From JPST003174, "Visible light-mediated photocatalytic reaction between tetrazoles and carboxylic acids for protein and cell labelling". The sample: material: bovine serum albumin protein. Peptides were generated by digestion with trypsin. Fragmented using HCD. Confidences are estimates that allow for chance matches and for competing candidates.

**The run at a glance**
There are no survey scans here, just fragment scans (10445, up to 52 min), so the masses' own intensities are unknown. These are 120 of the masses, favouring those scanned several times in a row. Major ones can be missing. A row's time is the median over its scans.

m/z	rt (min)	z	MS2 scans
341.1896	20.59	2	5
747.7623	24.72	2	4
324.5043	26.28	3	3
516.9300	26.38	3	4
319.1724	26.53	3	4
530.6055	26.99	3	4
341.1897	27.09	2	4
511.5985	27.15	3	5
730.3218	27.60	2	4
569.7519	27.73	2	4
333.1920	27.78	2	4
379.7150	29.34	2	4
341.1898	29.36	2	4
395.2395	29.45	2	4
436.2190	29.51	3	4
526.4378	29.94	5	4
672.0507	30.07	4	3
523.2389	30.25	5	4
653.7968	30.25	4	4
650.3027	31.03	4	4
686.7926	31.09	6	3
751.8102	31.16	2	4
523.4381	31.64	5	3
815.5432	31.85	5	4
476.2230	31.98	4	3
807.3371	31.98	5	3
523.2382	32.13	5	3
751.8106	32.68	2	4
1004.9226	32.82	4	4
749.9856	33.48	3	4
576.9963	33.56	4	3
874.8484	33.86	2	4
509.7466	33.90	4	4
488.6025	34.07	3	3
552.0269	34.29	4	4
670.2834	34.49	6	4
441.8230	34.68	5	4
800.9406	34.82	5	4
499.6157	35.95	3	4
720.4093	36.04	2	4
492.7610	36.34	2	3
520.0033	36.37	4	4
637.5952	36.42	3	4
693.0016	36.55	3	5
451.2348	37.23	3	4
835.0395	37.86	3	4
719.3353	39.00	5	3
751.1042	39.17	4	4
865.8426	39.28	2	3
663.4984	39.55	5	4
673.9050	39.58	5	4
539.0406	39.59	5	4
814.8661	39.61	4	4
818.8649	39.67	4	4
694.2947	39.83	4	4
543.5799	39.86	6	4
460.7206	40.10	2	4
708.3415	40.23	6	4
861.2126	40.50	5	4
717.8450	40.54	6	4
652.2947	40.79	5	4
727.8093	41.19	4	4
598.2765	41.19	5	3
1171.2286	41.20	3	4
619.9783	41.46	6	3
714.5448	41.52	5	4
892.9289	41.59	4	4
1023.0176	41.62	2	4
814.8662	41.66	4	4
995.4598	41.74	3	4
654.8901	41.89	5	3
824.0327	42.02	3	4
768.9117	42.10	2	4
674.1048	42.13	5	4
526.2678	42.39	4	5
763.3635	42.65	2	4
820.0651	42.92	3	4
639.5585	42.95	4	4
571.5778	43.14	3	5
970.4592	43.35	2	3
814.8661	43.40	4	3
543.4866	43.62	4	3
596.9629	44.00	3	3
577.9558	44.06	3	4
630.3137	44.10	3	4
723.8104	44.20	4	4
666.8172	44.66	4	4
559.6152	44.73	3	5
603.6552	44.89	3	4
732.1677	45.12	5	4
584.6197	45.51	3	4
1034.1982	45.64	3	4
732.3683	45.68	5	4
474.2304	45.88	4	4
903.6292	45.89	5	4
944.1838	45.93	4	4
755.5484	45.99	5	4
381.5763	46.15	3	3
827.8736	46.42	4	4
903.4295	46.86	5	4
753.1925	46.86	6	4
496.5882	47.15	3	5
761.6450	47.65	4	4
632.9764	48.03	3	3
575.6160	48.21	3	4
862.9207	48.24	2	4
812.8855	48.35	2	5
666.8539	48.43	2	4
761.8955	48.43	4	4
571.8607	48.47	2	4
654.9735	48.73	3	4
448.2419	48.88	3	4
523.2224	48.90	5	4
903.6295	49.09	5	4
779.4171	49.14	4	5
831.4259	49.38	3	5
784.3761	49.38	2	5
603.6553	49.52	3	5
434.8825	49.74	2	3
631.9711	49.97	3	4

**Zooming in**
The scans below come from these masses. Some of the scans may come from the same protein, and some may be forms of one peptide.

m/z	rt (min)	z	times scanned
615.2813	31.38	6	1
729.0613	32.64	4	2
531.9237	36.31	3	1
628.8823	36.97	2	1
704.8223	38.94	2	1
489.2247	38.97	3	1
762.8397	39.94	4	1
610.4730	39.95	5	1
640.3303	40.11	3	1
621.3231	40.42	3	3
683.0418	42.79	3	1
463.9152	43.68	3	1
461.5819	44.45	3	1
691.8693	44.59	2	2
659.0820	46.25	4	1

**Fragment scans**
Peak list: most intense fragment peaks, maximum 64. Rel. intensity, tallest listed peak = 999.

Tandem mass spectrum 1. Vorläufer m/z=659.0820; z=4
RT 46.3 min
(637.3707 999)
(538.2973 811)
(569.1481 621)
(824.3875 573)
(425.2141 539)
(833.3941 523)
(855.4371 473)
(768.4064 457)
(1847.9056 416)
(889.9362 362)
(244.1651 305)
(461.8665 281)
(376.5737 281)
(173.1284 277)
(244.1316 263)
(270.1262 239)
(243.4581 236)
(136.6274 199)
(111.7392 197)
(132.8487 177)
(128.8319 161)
Fragment assignments: 425.2141 is y3+ | 538.2973 is y4+ | 637.3707 is y5+ | 768.4064 is y6+ | 824.3875 is b15-H2O++ | 833.3941 is b15++ | 855.4371 is y7+ | 889.9362 is b16++ | 1847.9056 is b17-H2O+
Candidate: VC[Carbamidomethyl]KDLASLGRDDFTSLSMVLYSR (high, 90%)
Protein: a variant or close relative of Vitamin D-binding protein (GC, Q3MHN5)

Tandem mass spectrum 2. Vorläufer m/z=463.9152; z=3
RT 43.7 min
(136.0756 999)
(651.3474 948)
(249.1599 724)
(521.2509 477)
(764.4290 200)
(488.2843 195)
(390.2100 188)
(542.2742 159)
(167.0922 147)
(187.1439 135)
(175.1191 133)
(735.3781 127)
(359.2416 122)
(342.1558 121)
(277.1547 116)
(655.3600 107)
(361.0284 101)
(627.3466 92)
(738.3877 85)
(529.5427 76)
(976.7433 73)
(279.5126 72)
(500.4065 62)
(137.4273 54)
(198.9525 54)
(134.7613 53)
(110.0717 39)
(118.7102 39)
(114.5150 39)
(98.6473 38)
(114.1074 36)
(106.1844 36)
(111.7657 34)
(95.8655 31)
Fragment assignments: 110.0717 is Imm-H | 167.0922 is a1+ | 175.1191 is y1+ | 342.1558 is b2+ | 390.2100 is y3+ | 521.2509 is y4+ | 542.2742 is b4+ | 655.3600 is b5+ | 735.3781 is y6+ | 738.3877 is b6-H2O+
Candidate: H[Carbamidomethyl]FSLLTIMTNR (low, 60%) or [Carbamidomethyl]-HFSLLTIMTNR (very low, 10%) or something else (very low, 30%)
Protein: Vitamin D-binding protein (GC, Q3MHN5), if the peptide is right

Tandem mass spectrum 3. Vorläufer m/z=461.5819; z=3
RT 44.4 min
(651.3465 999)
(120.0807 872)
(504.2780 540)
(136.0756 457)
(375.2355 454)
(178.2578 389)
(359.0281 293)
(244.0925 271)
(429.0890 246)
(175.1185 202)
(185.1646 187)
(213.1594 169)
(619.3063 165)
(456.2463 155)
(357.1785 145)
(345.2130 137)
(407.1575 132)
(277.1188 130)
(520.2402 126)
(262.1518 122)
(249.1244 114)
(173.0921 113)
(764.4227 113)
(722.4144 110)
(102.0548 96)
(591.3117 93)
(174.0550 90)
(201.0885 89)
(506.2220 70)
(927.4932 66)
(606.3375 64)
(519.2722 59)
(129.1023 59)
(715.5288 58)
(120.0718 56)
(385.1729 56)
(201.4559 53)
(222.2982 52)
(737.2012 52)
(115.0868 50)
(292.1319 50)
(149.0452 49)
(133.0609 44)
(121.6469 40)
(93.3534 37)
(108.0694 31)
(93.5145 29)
Fragment assignments: 102.0548 is Imm-E | 120.0807 is Imm-F | 136.0756 is Imm-Y | 175.1185 is y1+ | 185.1646 is a2+ | 213.1594 is b2+ | 244.0925 is internal-DQ | 249.1244 is internal-FE-CO | 262.1518 is y2+ | 277.1188 is internal-FE | 292.1319 is internal-QY | 357.1785 is internal-LDQ | 375.2355 is y3+ | 407.1575 is internal-DQY | 456.2463 is b4+ | 504.2780 is y4+ | 519.2722 is y8-H2O++ | 520.2402 is internal-LDQY | 591.3117 is a5+ | 619.3063 is b5+ | 651.3465 is y5+ | 764.4227 is y6+ | 927.4932 is y7+
Candidate: VLDQYIFELSR (very high, 99%)
Protein: Vitamin D-binding protein (GC, Q3MHN5)

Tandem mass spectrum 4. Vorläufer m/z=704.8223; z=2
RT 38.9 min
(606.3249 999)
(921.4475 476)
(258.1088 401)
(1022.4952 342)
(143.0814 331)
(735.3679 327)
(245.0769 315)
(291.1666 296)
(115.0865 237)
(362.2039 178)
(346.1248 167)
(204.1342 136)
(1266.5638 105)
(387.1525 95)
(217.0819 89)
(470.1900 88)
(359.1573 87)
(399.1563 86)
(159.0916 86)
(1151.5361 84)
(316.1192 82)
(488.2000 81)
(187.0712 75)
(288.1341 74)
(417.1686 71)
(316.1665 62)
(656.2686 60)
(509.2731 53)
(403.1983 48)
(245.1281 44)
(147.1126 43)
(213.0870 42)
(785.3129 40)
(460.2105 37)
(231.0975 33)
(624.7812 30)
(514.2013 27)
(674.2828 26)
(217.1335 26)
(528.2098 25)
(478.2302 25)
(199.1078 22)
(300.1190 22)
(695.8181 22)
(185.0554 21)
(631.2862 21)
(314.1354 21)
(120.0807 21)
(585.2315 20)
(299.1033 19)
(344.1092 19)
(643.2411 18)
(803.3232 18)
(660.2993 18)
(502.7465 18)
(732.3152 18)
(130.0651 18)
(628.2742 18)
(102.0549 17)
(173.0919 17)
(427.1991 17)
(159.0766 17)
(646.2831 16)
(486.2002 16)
Fragment assignments: 102.0549 is Imm-E | 115.0865 is a2+ | 120.0807 is Imm-F | 143.0814 is b2+ | 147.1126 is y1+ | 159.0766 is internal-AS | 159.0916 is Imm-W | 187.0712 is internal-AD | 204.1342 is y2+ | 213.0870 is internal-ET-H2O | 217.0819 is internal-DE-CO | 217.1335 is internal-PF-CO | 231.0975 is internal-ET | 245.0769 is internal-DE | 245.1281 is internal-PF | 258.1088 is b3+ | 288.1341 is internal-TW | 291.1666 is y3+ | 316.1665 is internal-PFA | 346.1248 is internal-DET | 359.1573 is a4+ | 362.2039 is y4+ | 387.1525 is b4+ | 403.1983 is internal-PFAS | 470.1900 is b5-H2O+ | 488.2000 is b5+ | 502.7465 is y9-H2O++ | 509.2731 is y5+ | 606.3249 is y6+ | 624.7812 is y11-H2O++ | 646.2831 is a6+ | 656.2686 is b6-H2O+ | 660.2993 is y12-H2O++ | 674.2828 is b6+ | 695.8181 is precursor-H2O++ | 735.3679 is y7+ | 785.3129 is b7-H2O+ | 803.3232 is b7+ | 921.4475 is y8+ | 1022.4952 is y9+ | 1151.5361 is y10+ | 1266.5638 is y11+
Candidate: AADETWEPFASGK (very high, 99%)
Protein: Transthyretin (TTR, O46375)

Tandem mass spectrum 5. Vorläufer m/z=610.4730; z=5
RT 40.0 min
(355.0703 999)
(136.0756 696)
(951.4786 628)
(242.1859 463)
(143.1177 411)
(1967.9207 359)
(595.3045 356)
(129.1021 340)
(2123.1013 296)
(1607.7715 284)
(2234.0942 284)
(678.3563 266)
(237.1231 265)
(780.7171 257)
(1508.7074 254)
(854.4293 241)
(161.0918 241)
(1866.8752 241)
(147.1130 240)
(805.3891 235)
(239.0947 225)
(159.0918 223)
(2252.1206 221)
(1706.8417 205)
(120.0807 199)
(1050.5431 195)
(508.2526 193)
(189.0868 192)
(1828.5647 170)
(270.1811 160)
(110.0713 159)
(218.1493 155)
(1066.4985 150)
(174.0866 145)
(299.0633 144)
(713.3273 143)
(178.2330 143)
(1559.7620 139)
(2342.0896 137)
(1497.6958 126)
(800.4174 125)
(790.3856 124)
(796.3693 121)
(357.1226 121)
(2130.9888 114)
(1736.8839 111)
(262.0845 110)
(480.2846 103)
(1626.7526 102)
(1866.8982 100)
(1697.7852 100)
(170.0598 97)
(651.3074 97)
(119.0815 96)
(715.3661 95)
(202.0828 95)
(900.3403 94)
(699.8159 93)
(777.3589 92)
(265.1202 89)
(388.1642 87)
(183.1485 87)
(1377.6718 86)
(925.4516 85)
Fragment assignments: 110.0713 is Imm-H | 129.1021 is y1-H2O+ | 136.0756 is Imm-Y | 147.1130 is y1+ | 159.0918 is Imm-W | 174.0866 is a2+ | 202.0828 is b2+ | 388.1642 is b3+ | 790.3856 is y6+ | 900.3403 is b8-H2O+ | 1377.6718 is y11+ | 1508.7074 is y12+ | 1607.7715 is y13+ | 1706.8417 is y14+ | 1866.8752 is y15+ | 1967.9207 is y16+ | 2130.9888 is y17+
Candidate: NSWQEGDTYTC[Carbamidomethyl]VVMHEALHNHYTQK (high, 90%)
Protein: Ig-like domain-containing protein (A0A3Q1M3L6)

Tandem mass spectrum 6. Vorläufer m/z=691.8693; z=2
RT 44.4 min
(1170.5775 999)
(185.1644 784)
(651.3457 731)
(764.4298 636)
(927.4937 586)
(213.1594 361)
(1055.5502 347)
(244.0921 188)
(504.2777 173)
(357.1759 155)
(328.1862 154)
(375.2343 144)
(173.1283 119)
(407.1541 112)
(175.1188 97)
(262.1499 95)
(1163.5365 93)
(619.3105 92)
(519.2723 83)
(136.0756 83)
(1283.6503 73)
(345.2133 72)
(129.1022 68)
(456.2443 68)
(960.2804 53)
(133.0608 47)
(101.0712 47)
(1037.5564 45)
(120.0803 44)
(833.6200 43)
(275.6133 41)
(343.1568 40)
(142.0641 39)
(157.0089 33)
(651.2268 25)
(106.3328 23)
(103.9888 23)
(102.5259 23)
Same neutral mass as scan 3, at another charge and at about the same time. The peaks in common include scan 3's b5+, y1+, y2+, y3+, y4+, y5+, y6+ and y7+.
Fragment assignments: 101.0712 is Imm-Q | 120.0803 is Imm-F | 136.0756 is Imm-Y | 175.1188 is y1+ | 185.1644 is a2+ | 213.1594 is b2+ | 244.0921 is internal-DQ | 262.1499 is y2+ | 328.1862 is b3+ | 357.1759 is internal-LDQ | 375.2343 is y3+ | 407.1541 is internal-DQY | 456.2443 is b4+ | 504.2777 is y4+ | 519.2723 is y8-H2O++ | 619.3105 is b5+ | 651.3457 is y5+ | 764.4298 is y6+ | 927.4937 is y7+ | 1055.5502 is y8+ | 1170.5775 is y9+ | 1283.6503 is y10+
Candidate: VLDQYIFELSR (very high, 99%)
Protein: Vitamin D-binding protein (GC, Q3MHN5)

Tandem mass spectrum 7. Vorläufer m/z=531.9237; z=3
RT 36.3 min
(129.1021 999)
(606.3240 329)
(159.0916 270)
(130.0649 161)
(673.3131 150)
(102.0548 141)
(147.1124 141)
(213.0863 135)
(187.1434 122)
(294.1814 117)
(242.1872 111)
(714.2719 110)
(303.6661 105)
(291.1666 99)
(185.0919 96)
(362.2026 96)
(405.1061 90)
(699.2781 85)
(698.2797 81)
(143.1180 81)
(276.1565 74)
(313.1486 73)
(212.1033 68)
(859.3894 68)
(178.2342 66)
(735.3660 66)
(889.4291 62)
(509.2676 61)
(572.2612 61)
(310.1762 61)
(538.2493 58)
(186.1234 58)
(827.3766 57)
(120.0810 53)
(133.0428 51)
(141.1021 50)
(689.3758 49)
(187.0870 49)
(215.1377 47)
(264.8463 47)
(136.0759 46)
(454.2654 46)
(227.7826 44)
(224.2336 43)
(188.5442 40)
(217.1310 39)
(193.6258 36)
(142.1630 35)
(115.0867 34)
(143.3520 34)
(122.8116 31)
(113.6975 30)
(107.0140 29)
Fragment assignments: 102.0548 is Imm-E | 129.1021 is y1-H2O+ | 147.1124 is y1+ | 159.0916 is Imm-W | 186.1234 is b1+ | 291.1666 is y3+ | 303.6661 is y6++ | 362.2026 is y4+ | 509.2676 is y5+ | 572.2612 is b5+ | 606.3240 is y6+ | 673.3131 is b6+ | 735.3660 is y7+ | 859.3894 is b7+
Candidate: [Carbamidomethyl]-KAADETWEPFASGK (very low, 20%) or KAADE[Carbamidomethyl]TWEPFASGK (very low, 20%) or K[Carbamidomethyl]AADETWEPFASGK (very low, 20%) or KAAD[Carbamidomethyl]ETWEPFASGK (very low, 15%) or something else (very low, 25%)
Protein: Transthyretin (TTR, O46375), if the peptide is right

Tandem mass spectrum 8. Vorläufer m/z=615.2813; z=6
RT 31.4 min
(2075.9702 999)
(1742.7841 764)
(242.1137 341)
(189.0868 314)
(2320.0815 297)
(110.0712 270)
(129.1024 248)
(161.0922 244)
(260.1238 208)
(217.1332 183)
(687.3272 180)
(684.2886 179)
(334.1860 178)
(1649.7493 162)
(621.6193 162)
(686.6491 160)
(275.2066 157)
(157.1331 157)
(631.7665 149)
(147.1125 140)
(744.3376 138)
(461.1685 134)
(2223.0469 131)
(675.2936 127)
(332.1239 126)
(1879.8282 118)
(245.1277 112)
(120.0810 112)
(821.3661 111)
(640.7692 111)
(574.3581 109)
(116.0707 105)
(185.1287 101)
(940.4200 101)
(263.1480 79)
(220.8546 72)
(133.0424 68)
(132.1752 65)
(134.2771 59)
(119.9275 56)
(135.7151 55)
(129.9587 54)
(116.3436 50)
Fragment assignments: 110.0712 is Imm-H | 120.0810 is Imm-F | 129.1024 is y1-H2O+ | 133.0424 is Imm-C(cam) | 147.1125 is y1+ | 157.1331 is internal-AL-CO | 161.0922 is a2+ | 185.1287 is internal-AL | 189.0868 is b2+ | 217.1332 is internal-PF-CO | 242.1137 is b3-H2O+ | 245.1277 is internal-PF | 260.1238 is b3+ | 275.2066 is y2+ | 334.1860 is internal-PVH | 574.3581 is y5+ | 631.7665 is b12-H2O++ | 640.7692 is b12++ | 675.2936 is b13-H2O++ | 684.2886 is b13++ | 744.3376 is y12++ | 940.4200 is y16++ | 1742.7841 is y15+ | 1879.8282 is y16+ | 2075.9702 is y18+ | 2223.0469 is y19+ | 2320.0815 is y20+
Candidate: TSALSDKSC[Carbamidomethyl]ESNSPFPVHPGTPEC[Carbamidomethyl]C[Carbamidomethyl]THEGLEKK (high, 90%)
Protein: Vitamin D-binding protein (GC, Q3MHN5)

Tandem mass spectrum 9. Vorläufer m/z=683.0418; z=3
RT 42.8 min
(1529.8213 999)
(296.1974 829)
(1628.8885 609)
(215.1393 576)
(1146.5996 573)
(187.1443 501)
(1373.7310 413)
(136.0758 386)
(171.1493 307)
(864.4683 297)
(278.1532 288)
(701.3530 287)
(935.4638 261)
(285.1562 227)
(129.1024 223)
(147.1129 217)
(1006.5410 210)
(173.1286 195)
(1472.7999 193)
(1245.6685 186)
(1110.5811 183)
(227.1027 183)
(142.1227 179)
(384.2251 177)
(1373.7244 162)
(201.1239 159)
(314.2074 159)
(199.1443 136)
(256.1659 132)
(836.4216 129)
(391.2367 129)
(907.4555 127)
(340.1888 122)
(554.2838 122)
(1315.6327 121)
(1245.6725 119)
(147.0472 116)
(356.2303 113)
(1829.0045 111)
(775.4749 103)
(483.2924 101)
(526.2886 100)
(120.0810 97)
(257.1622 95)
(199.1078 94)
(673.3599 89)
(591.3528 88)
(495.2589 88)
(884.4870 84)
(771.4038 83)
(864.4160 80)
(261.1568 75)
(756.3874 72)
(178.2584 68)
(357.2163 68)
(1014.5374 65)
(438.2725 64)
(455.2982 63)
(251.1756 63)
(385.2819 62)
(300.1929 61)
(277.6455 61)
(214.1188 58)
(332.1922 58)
Fragment assignments: nothing assigned
Candidate: no reliable match

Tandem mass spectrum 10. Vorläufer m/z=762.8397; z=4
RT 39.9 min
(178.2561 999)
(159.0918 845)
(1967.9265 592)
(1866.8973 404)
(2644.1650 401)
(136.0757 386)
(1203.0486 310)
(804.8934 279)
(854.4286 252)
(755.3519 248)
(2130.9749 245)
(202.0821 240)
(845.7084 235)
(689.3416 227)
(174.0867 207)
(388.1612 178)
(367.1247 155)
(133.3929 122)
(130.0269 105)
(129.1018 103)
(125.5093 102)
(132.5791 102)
The same neutral mass as scan 5, in a different charge state and at about the same time. The peaks in common include that scan's b2+, b3+, y15+, y16+ and y17+.
Fragment assignments: 129.1018 is y1-H2O+ | 136.0757 is Imm-Y | 159.0918 is Imm-W | 174.0867 is a2+ | 202.0821 is b2+ | 388.1612 is b3+ | 689.3416 is y11++ | 1866.8973 is y15+ | 1967.9265 is y16+ | 2130.9749 is y17+ | 2644.1650 is y22-NH3+
Candidate: NSWQEGDTYTC[Carbamidomethyl]VVMHEALHNHYTQK (high, 90%)
Protein: Ig-like domain-containing protein (A0A3Q1M3L6)

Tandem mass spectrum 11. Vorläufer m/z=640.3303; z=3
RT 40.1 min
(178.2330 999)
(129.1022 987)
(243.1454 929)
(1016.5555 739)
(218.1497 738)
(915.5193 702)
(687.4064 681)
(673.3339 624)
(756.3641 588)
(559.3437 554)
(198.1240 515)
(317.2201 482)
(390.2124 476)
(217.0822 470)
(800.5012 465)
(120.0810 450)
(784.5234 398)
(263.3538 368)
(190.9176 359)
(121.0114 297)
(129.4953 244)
Fragment assignments: 120.0810 is Imm-F | 129.1022 is y1-H2O+ | 217.0822 is internal-TD | 218.1497 is y2+ | 243.1454 is b2+ | 317.2201 is y3+ | 390.2124 is b3+ | 559.3437 is y5+ | 673.3339 is b6+ | 687.4064 is y6+ | 756.3641 is b7-H2O+ | 800.5012 is y7+ | 915.5193 is y8+ | 1016.5555 is y9+
Candidate: [Carbamidomethyl]-GKFPDATETDLQELVAK (low, 55%) or GK[Carbamidomethyl]FPDATETDLQELVAK (very low, 15%) or something else (very low, 30%)
Protein: Vitamin D-binding protein (GC, Q3MHN5), if the peptide is right

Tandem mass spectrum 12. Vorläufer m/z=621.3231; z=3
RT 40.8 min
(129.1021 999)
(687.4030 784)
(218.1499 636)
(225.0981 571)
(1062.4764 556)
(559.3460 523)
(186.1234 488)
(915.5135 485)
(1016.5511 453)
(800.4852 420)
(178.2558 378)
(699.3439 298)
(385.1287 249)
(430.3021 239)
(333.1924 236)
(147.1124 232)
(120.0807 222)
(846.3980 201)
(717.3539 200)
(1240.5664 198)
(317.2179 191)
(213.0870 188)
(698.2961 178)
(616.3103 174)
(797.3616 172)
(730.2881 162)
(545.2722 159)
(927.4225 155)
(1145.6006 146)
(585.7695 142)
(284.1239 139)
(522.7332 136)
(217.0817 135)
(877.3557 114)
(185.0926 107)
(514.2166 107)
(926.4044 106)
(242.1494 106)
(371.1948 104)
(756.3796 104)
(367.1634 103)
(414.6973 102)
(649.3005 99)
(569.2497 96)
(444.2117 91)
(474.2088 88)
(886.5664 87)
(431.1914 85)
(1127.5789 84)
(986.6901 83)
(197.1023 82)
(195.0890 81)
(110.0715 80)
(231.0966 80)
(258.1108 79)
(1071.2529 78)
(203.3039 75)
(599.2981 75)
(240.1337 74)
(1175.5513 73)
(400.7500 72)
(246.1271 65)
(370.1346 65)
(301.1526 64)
Fragment assignments: 120.0807 is Imm-F | 129.1021 is y1-H2O+ | 147.1124 is y1+ | 185.0926 is internal-PD-CO | 186.1234 is b2+ | 213.0870 is internal-PD | 217.0817 is internal-TD | 218.1499 is y2+ | 231.0966 is internal-TE | 242.1494 is internal-LQ | 284.1239 is internal-PDA | 317.2179 is y3+ | 333.1924 is b3+ | 371.1948 is internal-LQE | 400.7500 is y7++ | 414.6973 is b8-H2O++ | 430.3021 is y4+ | 431.1914 is internal-FPDA | 514.2166 is internal-PDATE | 522.7332 is b10-H2O++ | 545.2722 is b5+ | 559.3460 is y5+ | 616.3103 is b6+ | 687.4030 is y6+ | 699.3439 is b7-H2O+ | 717.3539 is b7+ | 756.3796 is y14-H2O++ | 800.4852 is y7+ | 846.3980 is b8+ | 915.5135 is y8+ | 1016.5511 is y9+ | 1062.4764 is b10+ | 1145.6006 is y10+ | 1175.5513 is b11+
Candidate: GKFPDATETDLQELVAK (very high, 99%)
Protein: Vitamin D-binding protein (GC, Q3MHN5)

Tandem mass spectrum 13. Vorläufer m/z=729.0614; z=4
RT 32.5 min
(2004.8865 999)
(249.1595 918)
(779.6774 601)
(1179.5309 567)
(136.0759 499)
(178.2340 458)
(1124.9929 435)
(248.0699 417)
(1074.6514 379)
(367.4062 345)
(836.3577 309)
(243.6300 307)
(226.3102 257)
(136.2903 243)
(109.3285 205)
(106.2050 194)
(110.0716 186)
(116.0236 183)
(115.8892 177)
Fragment assignments: 110.0716 is Imm-H | 248.0699 is b2+ | 836.3577 is y14++ | 1124.9929 is y19++ | 2004.8865 is y17+
Candidate: SC[Carbamidomethyl]ESNSPFPVHPGTPEC[Carbamidomethyl]C[Carbamidomethyl]TH[Carbamidomethyl]EGLEK (very low, 15%) or SC[Carbamidomethyl]ESNSPFPVHPGTPE[Carbamidomethyl]C[Carbamidomethyl]C[Carbamidomethyl]THEGLEK (very low, 5%) or SC[Carbamidomethyl]ESNSPFPVHPGTPEC[Carbamidomethyl]C[Carbamidomethyl]THE[Carbamidomethyl]GLEK (very low, 5%) or SC[Carbamidomethyl]ESNSPFPVHPGTPEC[Carbamidomethyl]C[Carbamidomethyl]THEGLE[Carbamidomethyl]K (very low, 5%) or something else (moderate, 70%)
Protein: Vitamin D-binding protein (GC, Q3MHN5), if the peptide is right

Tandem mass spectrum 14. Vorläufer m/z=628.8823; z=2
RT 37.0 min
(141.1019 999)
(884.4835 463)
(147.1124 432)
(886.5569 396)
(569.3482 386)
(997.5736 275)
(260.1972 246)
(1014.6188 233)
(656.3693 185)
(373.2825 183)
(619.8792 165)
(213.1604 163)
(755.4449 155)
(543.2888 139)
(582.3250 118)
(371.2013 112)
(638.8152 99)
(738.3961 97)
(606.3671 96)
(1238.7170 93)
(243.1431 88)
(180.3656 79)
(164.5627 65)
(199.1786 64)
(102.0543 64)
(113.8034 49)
Fragment assignments: 147.1124 is y1+ | 213.1604 is internal-VL | 260.1972 is y2+ | 371.2013 is b3+ | 373.2825 is y3+ | 619.8792 is precursor-H2O++ | 884.4835 is b8+ | 886.5569 is y8+ | 997.5736 is b9+
Candidate: VDRTVDVVLLK (low, 45%) or EVARESLVLLK (very low, 25%) or something else (very low, 30%)
Protein: A-kinase anchoring protein 13 (A0A5F9D921, Oryctolagus cuniculus), if the peptide is right

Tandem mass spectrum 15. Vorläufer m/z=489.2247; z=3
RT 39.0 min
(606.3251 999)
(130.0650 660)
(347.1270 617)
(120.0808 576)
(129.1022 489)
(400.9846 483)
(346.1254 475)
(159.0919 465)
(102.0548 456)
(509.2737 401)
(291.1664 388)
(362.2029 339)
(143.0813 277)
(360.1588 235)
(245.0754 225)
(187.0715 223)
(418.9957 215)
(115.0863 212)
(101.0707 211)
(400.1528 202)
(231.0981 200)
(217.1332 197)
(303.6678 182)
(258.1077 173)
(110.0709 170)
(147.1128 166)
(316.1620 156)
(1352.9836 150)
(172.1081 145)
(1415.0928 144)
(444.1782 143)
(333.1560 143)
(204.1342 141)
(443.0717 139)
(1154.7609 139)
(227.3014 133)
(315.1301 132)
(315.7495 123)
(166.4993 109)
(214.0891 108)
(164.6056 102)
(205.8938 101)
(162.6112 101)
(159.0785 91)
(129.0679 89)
Fragment assignments: 101.0707 is a1+ | 102.0548 is Imm-E | 120.0808 is Imm-F | 129.0679 is b1+ | 129.1022 is y1-H2O+ | 147.1128 is y1+ | 159.0919 is Imm-W | 172.1081 is a2+ | 204.1342 is y2+ | 291.1664 is y3+ | 303.6678 is y6++ | 315.1301 is b3+ | 346.1254 is internal-DET | 362.2029 is y4+ | 444.1782 is b4+ | 509.2737 is y5+ | 606.3251 is y6+
Candidate: [Carbamidomethyl]-AADETWEPFASGK (very low, 30%) or AADE[Carbamidomethyl]TWEPFASGK (very low, 20%) or AAD[Carbamidomethyl]ETWEPFASGK (very low, 15%) or AADETWE[Carbamidomethyl]PFASGK (very low, 10%) or something else (very low, 25%)
Protein: Transthyretin (TTR, O46375), if the peptide is right

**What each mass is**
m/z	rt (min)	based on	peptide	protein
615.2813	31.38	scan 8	TSALSDKSC[Carbamidomethyl]ESNSPFPVHPGTPEC[Carbamidomethyl]C[Carbamidomethyl]THEGLEKK	GC
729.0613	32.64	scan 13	SC[Carbamidomethyl]ESNSPFPVHPGTPEC[Carbamidomethyl]C[Carbamidomethyl]TH[Carbamidomethyl]EGLEK (only a guess)	GC, if the peptide is right
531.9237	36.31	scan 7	[Carbamidomethyl]-KAADETWEPFASGK (only a guess)	TTR, if the peptide is right
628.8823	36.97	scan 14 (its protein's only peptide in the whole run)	VDRTVDVVLLK (only a guess)	A-kinase anchoring protein 13 (A0A5F9D921), if the peptide is right (rests on one peptide)
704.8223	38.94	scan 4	AADETWEPFASGK	TTR
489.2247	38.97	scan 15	[Carbamidomethyl]-AADETWEPFASGK (only a guess)	TTR, if the peptide is right
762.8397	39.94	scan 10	NSWQEGDTYTC[Carbamidomethyl]VVMHEALHNHYTQK	Ig-like domain-containing protein (A0A3Q1M3L6)
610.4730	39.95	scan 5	NSWQEGDTYTC[Carbamidomethyl]VVMHEALHNHYTQK	Ig-like domain-containing protein (A0A3Q1M3L6)
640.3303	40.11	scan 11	[Carbamidomethyl]-GKFPDATETDLQELVAK (uncertain)	GC, if the peptide is right
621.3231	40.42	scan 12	GKFPDATETDLQELVAK	GC
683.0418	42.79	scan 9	unknown	-
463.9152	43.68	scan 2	H[Carbamidomethyl]FSLLTIMTNR (uncertain)	GC, if the peptide is right
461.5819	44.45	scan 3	VLDQYIFELSR	GC
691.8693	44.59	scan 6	VLDQYIFELSR	GC
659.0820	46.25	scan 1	VC[Carbamidomethyl]KDLASLGRDDFTSLSMVLYSR	a variant or close relative of GC

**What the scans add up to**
- Scans 1, 3, 6, 8 and 12: 4 peptides of Vitamin D-binding protein (GC, Q3MHN5) or of its close relatives. Scans 2, 11 and 13 may belong here too.